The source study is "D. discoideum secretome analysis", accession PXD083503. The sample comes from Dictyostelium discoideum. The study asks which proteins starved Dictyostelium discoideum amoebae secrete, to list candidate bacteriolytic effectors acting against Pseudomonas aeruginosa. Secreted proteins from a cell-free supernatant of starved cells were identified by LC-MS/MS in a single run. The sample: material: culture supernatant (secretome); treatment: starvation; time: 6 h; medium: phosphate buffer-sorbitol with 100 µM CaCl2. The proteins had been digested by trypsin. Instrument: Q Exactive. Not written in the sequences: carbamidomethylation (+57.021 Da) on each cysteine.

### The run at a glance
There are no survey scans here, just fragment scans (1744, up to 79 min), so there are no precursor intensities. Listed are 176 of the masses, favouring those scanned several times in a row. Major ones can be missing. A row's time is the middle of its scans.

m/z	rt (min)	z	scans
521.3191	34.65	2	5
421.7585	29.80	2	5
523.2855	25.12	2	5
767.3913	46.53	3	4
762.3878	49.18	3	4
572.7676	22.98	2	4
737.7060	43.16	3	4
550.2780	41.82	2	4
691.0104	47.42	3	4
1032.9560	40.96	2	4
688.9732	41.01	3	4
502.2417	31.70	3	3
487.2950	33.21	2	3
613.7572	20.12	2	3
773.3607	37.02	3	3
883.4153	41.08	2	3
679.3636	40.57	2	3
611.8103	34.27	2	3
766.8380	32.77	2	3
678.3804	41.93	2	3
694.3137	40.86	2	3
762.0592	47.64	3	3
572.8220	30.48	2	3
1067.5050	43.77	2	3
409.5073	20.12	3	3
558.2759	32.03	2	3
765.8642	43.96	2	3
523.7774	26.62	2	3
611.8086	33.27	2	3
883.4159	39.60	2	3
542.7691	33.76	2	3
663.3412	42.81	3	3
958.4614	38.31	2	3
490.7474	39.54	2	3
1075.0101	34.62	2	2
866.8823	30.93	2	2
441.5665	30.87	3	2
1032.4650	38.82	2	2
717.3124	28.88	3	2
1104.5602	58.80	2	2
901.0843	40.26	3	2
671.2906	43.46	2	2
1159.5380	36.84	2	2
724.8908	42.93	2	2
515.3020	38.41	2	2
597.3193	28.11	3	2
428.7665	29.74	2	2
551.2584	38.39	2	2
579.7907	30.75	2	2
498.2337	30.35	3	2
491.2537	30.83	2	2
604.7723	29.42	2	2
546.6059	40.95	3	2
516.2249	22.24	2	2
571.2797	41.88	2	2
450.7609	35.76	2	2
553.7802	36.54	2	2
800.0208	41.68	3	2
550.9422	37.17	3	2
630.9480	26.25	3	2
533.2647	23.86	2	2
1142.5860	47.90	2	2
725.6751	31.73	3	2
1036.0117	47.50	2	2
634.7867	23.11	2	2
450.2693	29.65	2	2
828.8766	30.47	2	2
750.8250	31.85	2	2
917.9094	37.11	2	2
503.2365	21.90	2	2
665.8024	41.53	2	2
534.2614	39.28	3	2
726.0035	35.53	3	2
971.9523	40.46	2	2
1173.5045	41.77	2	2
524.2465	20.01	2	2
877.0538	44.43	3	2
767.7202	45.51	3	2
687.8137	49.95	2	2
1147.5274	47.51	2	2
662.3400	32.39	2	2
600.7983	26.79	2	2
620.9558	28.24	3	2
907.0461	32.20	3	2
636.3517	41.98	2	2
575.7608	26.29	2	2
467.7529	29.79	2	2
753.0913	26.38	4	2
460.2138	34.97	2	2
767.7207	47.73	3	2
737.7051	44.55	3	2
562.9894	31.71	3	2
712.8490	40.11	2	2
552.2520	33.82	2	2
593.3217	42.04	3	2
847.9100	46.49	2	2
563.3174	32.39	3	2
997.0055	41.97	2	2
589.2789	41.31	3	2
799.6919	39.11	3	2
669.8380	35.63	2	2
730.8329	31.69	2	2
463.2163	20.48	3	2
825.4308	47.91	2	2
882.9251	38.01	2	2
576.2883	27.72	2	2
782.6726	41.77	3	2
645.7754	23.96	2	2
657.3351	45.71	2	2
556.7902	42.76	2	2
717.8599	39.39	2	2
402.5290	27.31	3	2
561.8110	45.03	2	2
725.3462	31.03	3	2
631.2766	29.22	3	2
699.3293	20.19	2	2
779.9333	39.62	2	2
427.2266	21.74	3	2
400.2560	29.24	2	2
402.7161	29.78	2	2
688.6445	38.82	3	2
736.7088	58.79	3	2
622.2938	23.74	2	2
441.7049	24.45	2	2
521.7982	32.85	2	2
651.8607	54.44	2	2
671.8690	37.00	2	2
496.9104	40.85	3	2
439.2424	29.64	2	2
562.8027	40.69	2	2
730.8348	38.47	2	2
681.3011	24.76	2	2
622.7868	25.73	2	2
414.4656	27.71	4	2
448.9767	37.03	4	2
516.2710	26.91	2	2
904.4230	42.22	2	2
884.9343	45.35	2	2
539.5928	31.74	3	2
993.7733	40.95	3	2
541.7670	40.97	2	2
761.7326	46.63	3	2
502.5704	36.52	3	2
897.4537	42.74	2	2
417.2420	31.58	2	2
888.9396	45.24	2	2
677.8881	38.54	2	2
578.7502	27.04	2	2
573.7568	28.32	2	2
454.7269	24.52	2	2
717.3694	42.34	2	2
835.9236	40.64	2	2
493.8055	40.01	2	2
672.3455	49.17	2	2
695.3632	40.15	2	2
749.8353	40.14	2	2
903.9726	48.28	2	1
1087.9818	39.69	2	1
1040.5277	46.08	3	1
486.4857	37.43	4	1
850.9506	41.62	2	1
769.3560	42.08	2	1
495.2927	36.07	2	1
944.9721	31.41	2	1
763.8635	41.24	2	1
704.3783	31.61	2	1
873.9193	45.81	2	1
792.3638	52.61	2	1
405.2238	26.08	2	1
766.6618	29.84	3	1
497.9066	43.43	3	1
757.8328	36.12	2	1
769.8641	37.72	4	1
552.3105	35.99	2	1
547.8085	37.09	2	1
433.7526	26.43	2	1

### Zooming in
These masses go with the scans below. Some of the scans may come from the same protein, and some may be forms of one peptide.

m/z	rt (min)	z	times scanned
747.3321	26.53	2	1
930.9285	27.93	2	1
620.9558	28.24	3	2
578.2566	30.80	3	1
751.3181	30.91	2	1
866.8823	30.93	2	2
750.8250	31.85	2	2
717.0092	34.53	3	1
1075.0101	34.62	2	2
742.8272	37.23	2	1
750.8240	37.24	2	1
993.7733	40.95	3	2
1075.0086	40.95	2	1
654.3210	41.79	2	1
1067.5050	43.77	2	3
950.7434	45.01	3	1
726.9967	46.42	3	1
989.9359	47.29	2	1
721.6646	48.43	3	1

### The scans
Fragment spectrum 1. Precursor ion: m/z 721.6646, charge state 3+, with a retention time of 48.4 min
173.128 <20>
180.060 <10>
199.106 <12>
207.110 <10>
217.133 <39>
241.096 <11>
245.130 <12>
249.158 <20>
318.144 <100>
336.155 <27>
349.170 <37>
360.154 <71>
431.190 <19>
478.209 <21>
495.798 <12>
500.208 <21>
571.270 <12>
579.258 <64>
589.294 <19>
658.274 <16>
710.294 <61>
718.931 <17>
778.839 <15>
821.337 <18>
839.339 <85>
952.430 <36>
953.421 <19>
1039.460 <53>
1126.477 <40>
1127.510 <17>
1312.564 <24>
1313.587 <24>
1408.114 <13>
Peak assignments:
199.106 int. TP
318.144 b3-18
336.155 b3
349.170 y3
360.154 int. PFD
431.190 int. PFDA
478.209 y4
579.258 y5
589.294 b6-18
710.294 y6
778.839 y14^2
821.337 y7-18
839.339 y7
952.430 y8
1039.460 y9
1126.477 y10
1312.564 y12
Candidate: ATYLGTPFDASSLEMTESDK - 99%
Source protein: Cysteine proteinase 7 (cprG, Q94504)

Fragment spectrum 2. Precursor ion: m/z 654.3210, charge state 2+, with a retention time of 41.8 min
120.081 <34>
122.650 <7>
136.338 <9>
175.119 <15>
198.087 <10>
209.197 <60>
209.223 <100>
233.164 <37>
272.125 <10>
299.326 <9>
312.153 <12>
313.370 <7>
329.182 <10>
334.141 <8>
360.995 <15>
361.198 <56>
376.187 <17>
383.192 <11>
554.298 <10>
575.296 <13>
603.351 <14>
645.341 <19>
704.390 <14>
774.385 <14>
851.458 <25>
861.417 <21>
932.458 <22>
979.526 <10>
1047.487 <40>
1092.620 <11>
Peak assignments:
120.081 imm F
175.119 y1
233.164 a2
334.141 int. FDA
361.198 y2
376.187 b3
575.296 y4
774.385 y6
861.417 y7
932.458 y8
1047.487 y9
Candidate: IFDASAQVDWR - 99%
Source protein: Cysteine proteinase 7 (cprG, Q94504)

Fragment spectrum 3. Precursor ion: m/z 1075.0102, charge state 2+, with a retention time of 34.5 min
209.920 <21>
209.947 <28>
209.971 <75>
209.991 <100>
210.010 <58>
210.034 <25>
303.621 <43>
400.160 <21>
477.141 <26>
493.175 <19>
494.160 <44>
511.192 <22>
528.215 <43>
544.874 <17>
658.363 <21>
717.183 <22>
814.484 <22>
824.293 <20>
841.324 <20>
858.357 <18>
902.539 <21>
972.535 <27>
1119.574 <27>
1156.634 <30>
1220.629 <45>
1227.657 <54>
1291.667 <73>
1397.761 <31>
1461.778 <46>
Peak assignments:
400.160 b4
511.192 b5-17
528.215 b5
814.484 y8
841.324 b8-17
858.357 b8
972.535 y10
1119.574 y11
1156.634 y12-64
1220.629 y12
1291.667 y13
1461.778 y15
Candidate: GNNNQCGIATM[+15.9949]ASRPTAVASL - 90%
Source protein: Cysteine proteinase 7 (cprG, Q94504)

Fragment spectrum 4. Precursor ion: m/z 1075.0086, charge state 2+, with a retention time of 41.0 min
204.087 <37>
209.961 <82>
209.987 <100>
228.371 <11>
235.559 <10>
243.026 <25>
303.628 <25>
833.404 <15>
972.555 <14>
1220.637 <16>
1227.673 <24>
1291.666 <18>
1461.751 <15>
The same precursor as scan 3, but 6 min later. The peaks in common include that scan's y10, y12, y13 and y15.
Peak assignments:
972.555 y10
1220.637 y12
1227.673 y13-64
1291.666 y13
1461.751 y15
Candidate: GNNNQCGIATM[+15.9949]ASRPTAVASL - 60%
Source protein: Cysteine proteinase 7 (cprG, Q94504), if the peptide is right

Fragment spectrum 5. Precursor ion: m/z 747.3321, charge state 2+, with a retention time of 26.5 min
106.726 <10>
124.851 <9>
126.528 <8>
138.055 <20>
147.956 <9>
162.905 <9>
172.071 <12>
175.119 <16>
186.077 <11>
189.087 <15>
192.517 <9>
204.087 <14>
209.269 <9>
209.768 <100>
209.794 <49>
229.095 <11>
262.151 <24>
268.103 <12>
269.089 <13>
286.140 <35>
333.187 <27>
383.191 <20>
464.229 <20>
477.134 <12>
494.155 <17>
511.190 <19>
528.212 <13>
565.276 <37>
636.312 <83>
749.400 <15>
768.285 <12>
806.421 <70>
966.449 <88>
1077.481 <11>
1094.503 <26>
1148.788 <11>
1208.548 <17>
Against scan 3, the neutral mass is about 655.36 Da lighter. The peaks in common include that scan's b5. Moved by the same mass: scan 3's y11 to 464.229 (y4 here), y12 to 565.276 (y5 here), y13 to 636.312 (y6 here), y15 to 806.421 (y8 here).
Peak assignments:
172.071 b2
175.119 y1
229.095 int. NN
262.151 y2
268.103 b3-18
269.089 b3-17
333.187 y3
464.229 y4
511.190 b5-17
528.212 b5
565.276 y5
636.312 y6
749.400 y7
806.421 y8
966.449 y9
1077.481 y10-17
1094.503 y10
1208.548 y11
Candidate: GNNNQCGIATMASR - 99%
Source protein: Cysteine proteinase 7 (cprG, Q94504)

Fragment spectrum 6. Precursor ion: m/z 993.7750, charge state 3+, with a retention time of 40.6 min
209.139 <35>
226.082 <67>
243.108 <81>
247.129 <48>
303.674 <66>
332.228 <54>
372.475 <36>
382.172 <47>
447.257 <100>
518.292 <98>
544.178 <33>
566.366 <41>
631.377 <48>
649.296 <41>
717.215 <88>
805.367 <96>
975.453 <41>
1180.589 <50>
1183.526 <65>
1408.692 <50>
Peak assignments:
226.082 b2-17
243.108 b2
332.228 y3
447.257 y4
518.292 y5
631.377 y6
1408.692 y14
Candidate: NQGQCGGCWSFSTTGATEGAQYLAN[+0.9840]GKK - 60%
Source protein: Cysteine proteinase 7 (cprG, Q94504), if the peptide is right

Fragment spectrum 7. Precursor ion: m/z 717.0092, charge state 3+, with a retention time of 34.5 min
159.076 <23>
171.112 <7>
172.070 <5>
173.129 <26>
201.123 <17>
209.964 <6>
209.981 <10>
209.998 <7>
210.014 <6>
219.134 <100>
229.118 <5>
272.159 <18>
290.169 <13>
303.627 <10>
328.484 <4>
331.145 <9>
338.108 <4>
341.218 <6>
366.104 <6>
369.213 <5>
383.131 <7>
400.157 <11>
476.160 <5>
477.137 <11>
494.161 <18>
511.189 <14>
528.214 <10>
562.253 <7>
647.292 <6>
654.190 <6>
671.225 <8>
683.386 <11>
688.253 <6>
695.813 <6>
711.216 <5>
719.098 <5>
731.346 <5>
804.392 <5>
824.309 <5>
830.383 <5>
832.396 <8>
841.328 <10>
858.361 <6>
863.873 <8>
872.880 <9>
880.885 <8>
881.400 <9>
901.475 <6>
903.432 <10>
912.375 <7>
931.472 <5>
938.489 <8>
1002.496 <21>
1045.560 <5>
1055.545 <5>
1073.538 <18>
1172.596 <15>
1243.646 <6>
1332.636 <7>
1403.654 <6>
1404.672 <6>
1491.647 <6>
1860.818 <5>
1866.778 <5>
Same neutral mass as scan 3, in a different charge state and at about the same time. Recurring here: scan 3's b4, b5 and b8.
Peak assignments:
172.070 b2
201.123 y2-18
219.134 y2
272.159 y3-18
290.169 y3
331.145 int. CGI
369.213 int. PTAV
383.131 b4-17
400.157 b4
511.189 b5-17
528.214 b5
671.225 b6-17
688.253 b6
841.328 b8-17
858.361 b8
880.885 b17^2
912.375 b9-17
1491.647 b14
Candidate: GNNNQCGIATM[+15.9949]ASRPTAVASL - 90%
Source protein: Cysteine proteinase 7 (cprG, Q94504)

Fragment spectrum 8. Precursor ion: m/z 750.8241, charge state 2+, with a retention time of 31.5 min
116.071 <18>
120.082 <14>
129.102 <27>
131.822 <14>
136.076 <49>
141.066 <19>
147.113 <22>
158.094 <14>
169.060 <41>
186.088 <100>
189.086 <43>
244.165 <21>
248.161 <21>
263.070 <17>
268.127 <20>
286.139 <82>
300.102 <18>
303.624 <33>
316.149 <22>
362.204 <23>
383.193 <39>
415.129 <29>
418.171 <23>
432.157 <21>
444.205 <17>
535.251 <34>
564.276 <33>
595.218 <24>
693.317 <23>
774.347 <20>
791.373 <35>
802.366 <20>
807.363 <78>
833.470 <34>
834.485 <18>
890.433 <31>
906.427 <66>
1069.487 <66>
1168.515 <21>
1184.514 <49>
Peak assignments:
129.102 y1-18
136.076 imm Y
147.113 y1
158.094 a2
169.060 b2-17
186.088 b2
248.161 y2
300.102 b3-17
362.204 y3
415.129 b4-17
418.171 int. W[+15.9949]NT
432.157 b4
535.251 y8^2
564.276 y4
595.218 b5
693.317 y5
807.363 y6
906.427 y7
1069.487 y8
1184.514 y9
Candidate: ANMDYVNEW[+15.9949]NTK - 99%
Source protein: Cysteine proteinase 7 (cprG, Q94504)

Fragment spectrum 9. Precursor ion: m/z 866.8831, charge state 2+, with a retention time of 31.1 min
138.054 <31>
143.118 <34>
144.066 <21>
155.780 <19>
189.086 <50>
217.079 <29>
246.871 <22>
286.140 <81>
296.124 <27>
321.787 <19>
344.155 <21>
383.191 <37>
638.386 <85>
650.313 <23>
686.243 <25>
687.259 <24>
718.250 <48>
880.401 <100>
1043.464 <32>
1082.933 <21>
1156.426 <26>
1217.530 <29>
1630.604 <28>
Peak assignments:
143.118 a2
286.140 b3
880.401 y8
1043.464 y9
1217.530 y11
Candidate: GIDTESSYPYTAEDGK - 90%
Source protein: Cysteine proteinase 7 (cprG, Q94504) (or a close relative)

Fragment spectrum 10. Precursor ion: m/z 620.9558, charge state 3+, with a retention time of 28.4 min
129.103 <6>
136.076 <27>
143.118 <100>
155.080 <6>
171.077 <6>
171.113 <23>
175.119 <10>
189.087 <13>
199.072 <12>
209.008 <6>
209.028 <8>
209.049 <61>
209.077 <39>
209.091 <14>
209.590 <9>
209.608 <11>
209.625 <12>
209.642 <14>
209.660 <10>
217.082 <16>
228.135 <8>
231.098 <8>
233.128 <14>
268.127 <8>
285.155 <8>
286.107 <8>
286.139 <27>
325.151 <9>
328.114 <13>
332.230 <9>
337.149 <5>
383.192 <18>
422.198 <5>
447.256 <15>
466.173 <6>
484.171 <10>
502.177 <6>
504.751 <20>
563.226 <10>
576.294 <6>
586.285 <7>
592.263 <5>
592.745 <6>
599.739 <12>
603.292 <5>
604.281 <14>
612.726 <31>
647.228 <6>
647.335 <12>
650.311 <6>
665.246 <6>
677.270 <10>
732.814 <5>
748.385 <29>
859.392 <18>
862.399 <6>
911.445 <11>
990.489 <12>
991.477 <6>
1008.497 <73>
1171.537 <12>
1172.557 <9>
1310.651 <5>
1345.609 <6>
Peak assignments:
129.103 y1-18
136.076 imm Y
143.118 a2
171.113 b2
189.087 int. DT-28
199.072 int. DT-18
217.082 int. DT
231.098 int. TE
268.127 b3-18
286.139 b3
332.230 y3
447.256 y4
504.751 y9^2
576.294 y5
586.285 y10^2
647.335 y6
748.385 y7
911.445 y8
990.489 y9-18
991.477 y9-17
1008.497 y9
Candidate: GIDTESSYPYTAEDGKK - 99%
Source protein: Cysteine proteinase 7 (cprG, Q94504)

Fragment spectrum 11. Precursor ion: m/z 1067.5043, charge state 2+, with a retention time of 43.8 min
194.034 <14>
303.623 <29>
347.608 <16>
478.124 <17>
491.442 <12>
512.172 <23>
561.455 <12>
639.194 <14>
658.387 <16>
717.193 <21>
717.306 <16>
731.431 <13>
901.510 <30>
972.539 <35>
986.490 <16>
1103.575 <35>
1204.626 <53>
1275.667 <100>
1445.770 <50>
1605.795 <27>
Peak assignments:
512.172 b5-17
901.510 y9
972.539 y10
1103.575 y11
1204.626 y12
1275.667 y13
1445.770 y15
1605.795 y16
Candidate: GN[+0.9840]NNQCGIATMASRPTAVASL - 35%; or GNN[+0.9840]NQCGIATMASRPTAVASL - 35%; or GNNN[+0.9840]QCGIATMASRPTAVASL - 10%
Source protein: Cysteine proteinase 7 (cprG, Q94504)

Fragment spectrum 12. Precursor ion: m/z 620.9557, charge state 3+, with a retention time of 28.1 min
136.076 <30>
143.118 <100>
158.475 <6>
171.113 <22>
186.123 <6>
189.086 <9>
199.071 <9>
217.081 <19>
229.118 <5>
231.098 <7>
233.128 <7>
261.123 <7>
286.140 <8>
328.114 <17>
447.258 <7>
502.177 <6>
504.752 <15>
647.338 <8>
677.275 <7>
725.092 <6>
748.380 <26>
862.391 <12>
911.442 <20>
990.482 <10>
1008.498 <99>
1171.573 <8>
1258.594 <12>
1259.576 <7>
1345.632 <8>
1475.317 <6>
Same precursor as scan 10 and at about the same time. Recurring here: scan 10's b2, b3, y4, y6, y7, y8, y9 and y9^2.
Peak assignments:
136.076 imm Y
143.118 a2
171.113 b2
186.123 int. GK
189.086 int. DT-28
199.071 int. DT-18
217.081 int. DT
229.118 int. ID
231.098 int. TE
233.128 int. YP-28
261.123 int. YP
286.140 b3
447.258 y4
504.752 y9^2
647.338 y6
677.275 int. PYTAED
748.380 y7
911.442 y8
990.482 y9-18
1008.498 y9
1171.573 y10
1258.594 y11
1345.632 y12
Candidate: GIDTESSYPYTAEDGKK - 99%
Source protein: Cysteine proteinase 7 (cprG, Q94504)

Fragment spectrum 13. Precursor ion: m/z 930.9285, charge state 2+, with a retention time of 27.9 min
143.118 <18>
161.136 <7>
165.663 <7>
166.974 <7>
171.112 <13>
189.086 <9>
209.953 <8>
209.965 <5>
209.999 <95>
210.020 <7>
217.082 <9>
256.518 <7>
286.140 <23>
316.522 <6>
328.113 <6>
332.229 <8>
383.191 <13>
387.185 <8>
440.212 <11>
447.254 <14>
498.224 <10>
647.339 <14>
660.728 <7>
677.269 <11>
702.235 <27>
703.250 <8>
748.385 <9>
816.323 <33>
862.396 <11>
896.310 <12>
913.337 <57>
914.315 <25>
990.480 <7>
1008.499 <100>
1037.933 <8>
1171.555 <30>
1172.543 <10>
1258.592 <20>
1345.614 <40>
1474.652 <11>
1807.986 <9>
The same neutral mass as scan 12, at another charge and at about the same time. Shared peaks include that scan's b3, y4, y6, y7, y9, y10, y11 and y12.
Peak assignments:
143.118 a2
171.112 b2
189.086 int. DT-28
217.082 int. DT
286.140 b3
332.229 y3
387.185 b4
447.254 y4
498.224 b5-18
647.339 y6
748.385 y7
990.480 y9-18
1008.499 y9
1171.555 y10
1258.592 y11
1345.614 y12
1474.652 y13
Candidate: GIDTESSYPYTAEDGKK - 99%
Source protein: Cysteine proteinase 7 (cprG, Q94504)

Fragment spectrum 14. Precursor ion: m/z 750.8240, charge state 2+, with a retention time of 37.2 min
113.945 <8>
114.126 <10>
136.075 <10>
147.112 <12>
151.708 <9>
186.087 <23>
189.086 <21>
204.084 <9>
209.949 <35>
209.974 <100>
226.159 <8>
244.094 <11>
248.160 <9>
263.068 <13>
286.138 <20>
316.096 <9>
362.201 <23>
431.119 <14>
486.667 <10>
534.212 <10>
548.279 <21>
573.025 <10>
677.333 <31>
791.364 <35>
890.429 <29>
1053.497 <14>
Same precursor as scan 8, but 6 min later. A modification may sit on another residue here, which would move the fragments between the two sites. Recurring here: that scan's b2, y1, y2 and y3.
Peak assignments:
136.075 imm Y
147.112 y1
186.087 b2
244.094 int. NE
248.160 y2
263.068 int. M[+15.9949]D
316.096 b3-17
362.201 y3
431.119 b4-17
548.279 y4
791.364 y6
890.429 y7
1053.497 y8
Candidate: ANM[+15.9949]DYVNEWNTK - 99%
Source protein: Cysteine proteinase 7 (cprG, Q94504)

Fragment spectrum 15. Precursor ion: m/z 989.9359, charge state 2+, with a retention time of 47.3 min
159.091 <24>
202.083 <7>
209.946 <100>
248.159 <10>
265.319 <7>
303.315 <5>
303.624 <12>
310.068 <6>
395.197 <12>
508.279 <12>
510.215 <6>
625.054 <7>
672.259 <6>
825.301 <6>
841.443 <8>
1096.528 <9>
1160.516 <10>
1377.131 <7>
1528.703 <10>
Peak assignments:
159.091 imm W
202.083 b2
248.159 y2
395.197 y3
508.279 y4
841.443 y7
1096.528 y10-64
1160.516 y10
Candidate: NSWGTSWGM[+15.9949]DGYILM[+15.9949]TK - 90%
Source protein: Cysteine proteinase 7 (cprG, Q94504)

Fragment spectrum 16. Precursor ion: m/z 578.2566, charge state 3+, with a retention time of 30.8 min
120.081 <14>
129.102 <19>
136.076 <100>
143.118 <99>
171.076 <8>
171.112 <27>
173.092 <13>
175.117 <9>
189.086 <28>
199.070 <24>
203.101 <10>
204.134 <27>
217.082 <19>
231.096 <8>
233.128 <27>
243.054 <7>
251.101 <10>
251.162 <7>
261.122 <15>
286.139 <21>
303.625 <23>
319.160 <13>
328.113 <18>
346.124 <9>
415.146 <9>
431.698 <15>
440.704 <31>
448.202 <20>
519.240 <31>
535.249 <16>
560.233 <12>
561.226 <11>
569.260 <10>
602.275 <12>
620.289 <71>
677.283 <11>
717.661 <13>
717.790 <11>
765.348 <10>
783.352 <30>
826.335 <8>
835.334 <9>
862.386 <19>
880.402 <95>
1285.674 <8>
Against scan 13, this peptide measures about 128.09 Da lighter. Shared peaks include that scan's b2 and b3. Shifted by that mass: that scan's y3 to 204.134 (y2 here), y4 to 319.160 (y3 here), y6 to 519.240 (y5 here), y7 to 620.289 (y6 here), y9 to 880.402 (y8 here).
Peak assignments:
129.102 y1-18
136.076 imm Y
143.118 a2
171.112 b2
173.092 int. TA
189.086 int. DT-28
199.070 int. DT-18
203.101 int. TE-28
204.134 y2
217.082 int. DT
231.096 int. TE
233.128 int. YP-28
251.101 int. SY
261.122 int. YP
286.139 b3
319.160 y3
328.113 int. DTE-18
346.124 int. DTE
431.698 y8-18^2
440.704 y8^2
448.202 y4
519.240 y5
602.275 y6-18
620.289 y6
783.352 y7
862.386 y8-18
880.402 y8
Candidate: GIDTESSYPYTAEDGK - 99%
Source protein: Cysteine proteinase 7 (cprG, Q94504) (or a close relative)

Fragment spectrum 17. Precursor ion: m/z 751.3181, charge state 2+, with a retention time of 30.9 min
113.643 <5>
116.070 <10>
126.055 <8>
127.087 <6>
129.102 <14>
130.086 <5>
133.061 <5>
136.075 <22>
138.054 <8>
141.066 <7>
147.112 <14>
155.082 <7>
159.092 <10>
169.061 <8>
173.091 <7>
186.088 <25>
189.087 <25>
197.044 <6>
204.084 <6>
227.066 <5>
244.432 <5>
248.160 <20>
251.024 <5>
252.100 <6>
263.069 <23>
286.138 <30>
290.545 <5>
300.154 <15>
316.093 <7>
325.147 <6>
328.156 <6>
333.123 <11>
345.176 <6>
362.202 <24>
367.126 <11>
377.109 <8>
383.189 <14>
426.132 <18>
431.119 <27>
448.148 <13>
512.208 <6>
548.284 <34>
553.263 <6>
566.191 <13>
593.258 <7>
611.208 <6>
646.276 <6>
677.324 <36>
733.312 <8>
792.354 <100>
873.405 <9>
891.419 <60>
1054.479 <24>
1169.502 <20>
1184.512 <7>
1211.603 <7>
Against scan 8, this peptide measures about 0.99 Da heavier. Recurring here: that scan's b2, y1, y2 and y3.
Peak assignments:
129.102 y1-18
130.086 y1-17
136.075 imm Y
147.112 y1
159.092 imm W
169.061 b2-17
186.088 b2
248.160 y2
263.069 int. M[+15.9949]D
316.093 b3-17
333.123 b3
345.176 y3-17
362.202 y3
377.109 int. NM[+15.9949]D
426.132 int. M[+15.9949]DY
431.119 b4-17
448.148 b4
548.284 y4
611.208 b5
677.324 y5
792.354 y6
873.405 y7-18
891.419 y7
1054.479 y8
1169.502 y9
Candidate: ANM[+15.9949]DYVN[+0.9840]EWNTK - 99%
Source protein: Cysteine proteinase 7 (cprG, Q94504)

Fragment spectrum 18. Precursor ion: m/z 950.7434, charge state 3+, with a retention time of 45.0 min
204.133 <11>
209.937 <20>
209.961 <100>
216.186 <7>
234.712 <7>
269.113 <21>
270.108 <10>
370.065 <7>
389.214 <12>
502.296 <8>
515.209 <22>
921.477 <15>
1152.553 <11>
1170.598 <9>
Peak assignments:
204.133 y2
389.214 y4
502.296 y5
921.477 y9
Candidate: NQGQCGGCWSFSTTGATEGAQYLANGK - 60%
Source protein: Cysteine proteinase 7 (cprG, Q94504), if the peptide is right

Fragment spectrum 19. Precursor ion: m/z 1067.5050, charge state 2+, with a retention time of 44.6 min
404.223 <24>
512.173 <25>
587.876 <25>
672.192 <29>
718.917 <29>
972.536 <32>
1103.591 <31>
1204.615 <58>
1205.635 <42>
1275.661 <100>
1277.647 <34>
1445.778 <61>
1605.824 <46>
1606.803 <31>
Peak assignments:
512.173 b5-17
672.192 b6-17
972.536 y10
1103.591 y11
1204.615 y12
1275.661 y13
1445.778 y15
1605.824 y16
Candidate: GN[+0.9840]NNQCGIATMASRPTAVASL - 35%; or GNN[+0.9840]NQCGIATMASRPTAVASL - 35%; or GNNN[+0.9840]QCGIATMASRPTAVASL - 15%
Source protein: Cysteine proteinase 7 (cprG, Q94504)

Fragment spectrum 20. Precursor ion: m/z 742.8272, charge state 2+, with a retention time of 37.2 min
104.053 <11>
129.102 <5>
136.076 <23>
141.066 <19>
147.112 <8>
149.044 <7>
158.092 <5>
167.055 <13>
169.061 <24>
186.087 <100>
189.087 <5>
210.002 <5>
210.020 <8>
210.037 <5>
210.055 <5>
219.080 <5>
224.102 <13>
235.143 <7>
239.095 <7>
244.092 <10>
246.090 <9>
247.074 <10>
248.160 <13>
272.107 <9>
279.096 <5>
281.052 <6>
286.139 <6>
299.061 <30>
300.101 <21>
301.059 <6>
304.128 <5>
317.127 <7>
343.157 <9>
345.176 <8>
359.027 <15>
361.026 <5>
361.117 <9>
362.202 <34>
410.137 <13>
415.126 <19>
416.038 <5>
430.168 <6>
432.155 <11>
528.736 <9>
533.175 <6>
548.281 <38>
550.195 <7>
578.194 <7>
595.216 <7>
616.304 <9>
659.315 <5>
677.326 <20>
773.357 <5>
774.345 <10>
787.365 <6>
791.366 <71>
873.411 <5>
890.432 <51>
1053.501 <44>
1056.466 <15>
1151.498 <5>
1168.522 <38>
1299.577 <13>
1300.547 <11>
Relative to scan 14, the neutral mass is about 15.99 Da lighter. Recurring here: that scan's b2, y1, y2, y3, y4, y6, y7 and y8.
Peak assignments:
104.053 imm M
129.102 y1-18
136.076 imm Y
147.112 y1
158.092 a2
169.061 b2-17
186.087 b2
219.080 int. MD-28
244.092 int. NE
246.090 int. NM
247.074 int. MD
248.160 y2
279.096 int. DY
300.101 b3-17
317.127 b3
345.176 y3-17
361.117 int. NMD
362.202 y3
410.137 int. MDY
415.126 b4-17
430.168 int. NEW
432.155 b4
548.281 y4
578.194 b5-17
595.216 b5
659.315 y5-18
677.326 y5
773.357 y6-18
774.345 y6-17
791.366 y6
873.411 y7-17
890.432 y7
1053.501 y8
1151.498 y9-17
1168.522 y9
Candidate: ANMDYVNEWNTK - 99%
Source protein: Cysteine proteinase 7 (cprG, Q94504)

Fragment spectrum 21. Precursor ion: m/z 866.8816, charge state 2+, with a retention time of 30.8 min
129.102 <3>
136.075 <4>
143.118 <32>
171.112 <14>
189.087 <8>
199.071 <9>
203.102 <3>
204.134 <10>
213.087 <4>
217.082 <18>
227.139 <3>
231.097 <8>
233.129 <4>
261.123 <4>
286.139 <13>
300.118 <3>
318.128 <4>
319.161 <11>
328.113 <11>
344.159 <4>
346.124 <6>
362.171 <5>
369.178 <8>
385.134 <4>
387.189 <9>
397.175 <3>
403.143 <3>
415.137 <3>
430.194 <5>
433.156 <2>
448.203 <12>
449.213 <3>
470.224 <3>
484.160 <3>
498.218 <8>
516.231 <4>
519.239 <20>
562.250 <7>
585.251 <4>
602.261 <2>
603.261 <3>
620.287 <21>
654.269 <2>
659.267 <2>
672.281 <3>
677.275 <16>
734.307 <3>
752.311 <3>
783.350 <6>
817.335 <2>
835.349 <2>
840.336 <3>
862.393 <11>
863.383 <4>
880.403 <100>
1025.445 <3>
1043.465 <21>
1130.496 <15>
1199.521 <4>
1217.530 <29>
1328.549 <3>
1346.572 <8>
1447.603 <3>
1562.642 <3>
Same neutral mass as scan 16, in a different charge state and at about the same time. Recurring here: scan 16's b3, y2, y3, y4, y5, y6, y7 and y8.
Peak assignments:
129.102 y1-18
136.075 imm Y
143.118 a2
171.112 b2
189.087 int. DT-28
199.071 int. DT-18
203.102 int. TE-28
204.134 y2
213.087 int. TE-18
217.082 int. DT
231.097 int. TE
233.129 int. YP-28
261.123 int. YP
286.139 b3
300.118 int. TES-18
318.128 int. TES
319.161 y3
328.113 int. DTE-18
344.159 int. PYT-18
346.124 int. DTE
362.171 int. PYT
369.178 b4-18
387.189 b4
430.194 y4-18
433.156 int. DTES
448.203 y4
498.218 b5-18
516.231 b5
519.239 y5
562.250 int. PYTAE
585.251 b6-18
603.261 b6
620.287 y6
672.281 b7-18
677.275 int. PYTAED
783.350 y7
835.349 b8-18
862.393 y8-18
863.383 y8-17
880.403 y8
1043.465 y9
1130.496 y10
1199.521 y11-18
1217.530 y11
1328.549 y12-18
1346.572 y12
1562.642 y14
Candidate: GIDTESSYPYTAEDGK - 99%
Source protein: Cysteine proteinase 7 (cprG, Q94504) (or a close relative)

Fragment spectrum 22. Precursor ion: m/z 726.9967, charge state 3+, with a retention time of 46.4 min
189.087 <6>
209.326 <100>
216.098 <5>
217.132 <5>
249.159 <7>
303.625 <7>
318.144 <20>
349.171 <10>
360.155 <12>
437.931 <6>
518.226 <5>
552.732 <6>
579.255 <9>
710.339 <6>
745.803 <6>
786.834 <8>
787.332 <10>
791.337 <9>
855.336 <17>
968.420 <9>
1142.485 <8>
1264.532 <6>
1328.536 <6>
Compared with scan 1, this peptide measures about 16.00 Da heavier. Recurring here: that scan's y3 and y5. Moved by the same mass, divided by the ion's charge: scan 1's y7 to 855.336, y8 to 968.420, y10 to 1142.485, y12 to 1328.536, y14^2 to 786.834.
Peak assignments:
318.144 b3-18
349.171 y3
360.155 int. PFD
518.226 int. PFDAS
579.255 y5
786.834 y14^2
787.332 y14^2+i
791.337 y7-64
855.336 y7
968.420 y8
1142.485 y10
1328.536 y12
Candidate: ATYLGTPFDASSLEM[+15.9949]TESDK - 90%
Source protein: Cysteine proteinase 7 (cprG, Q94504)

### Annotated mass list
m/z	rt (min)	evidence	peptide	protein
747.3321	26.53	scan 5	GNNNQCGIATMASR	cprG
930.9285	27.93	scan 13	GIDTESSYPYTAEDGKK	cprG
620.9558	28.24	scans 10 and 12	GIDTESSYPYTAEDGKK	cprG
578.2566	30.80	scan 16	GIDTESSYPYTAEDGK	cprG (or a close relative)
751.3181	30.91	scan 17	ANM[+15.9949]DYVN[+0.9840]EWNTK	cprG
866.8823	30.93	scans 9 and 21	GIDTESSYPYTAEDGK	cprG (or a close relative)
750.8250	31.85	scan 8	ANMDYVNEW[+15.9949]NTK	cprG
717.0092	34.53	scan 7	GNNNQCGIATM[+15.9949]ASRPTAVASL	cprG
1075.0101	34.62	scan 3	GNNNQCGIATM[+15.9949]ASRPTAVASL	cprG
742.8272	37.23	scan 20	ANMDYVNEWNTK	cprG
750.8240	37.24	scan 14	ANM[+15.9949]DYVNEWNTK	cprG
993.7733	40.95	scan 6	NQGQCGGCWSFSTTGATEGAQYLAN[+0.9840]GKK (uncertain)	cprG, if the peptide is right
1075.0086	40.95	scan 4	GNNNQCGIATM[+15.9949]ASRPTAVASL (uncertain)	cprG, if the peptide is right
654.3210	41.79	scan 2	IFDASAQVDWR	cprG
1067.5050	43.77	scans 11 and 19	GN[+0.9840]NNQCGIATMASRPTAVASL (uncertain)	cprG
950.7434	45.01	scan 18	NQGQCGGCWSFSTTGATEGAQYLANGK (uncertain)	cprG, if the peptide is right
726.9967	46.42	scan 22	ATYLGTPFDASSLEM[+15.9949]TESDK	cprG
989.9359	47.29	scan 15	NSWGTSWGM[+15.9949]DGYILM[+15.9949]TK	cprG
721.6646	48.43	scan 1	ATYLGTPFDASSLEMTESDK	cprG

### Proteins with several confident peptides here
- Scans 1, 2, 3, 5, 7, 8, 9, 10, 11, 12, 13, 14, 15, 16, 17, 19, 20, 21 and 22: 8 peptides of Cysteine proteinase 7 (cprG, Q94504). These scans cover residues 55-66, 87-117, 193-209 and 423-460 of its 460 residues. 1 of the peptides could also come from a close relative. Scans 4, 6 and 18 may belong here too.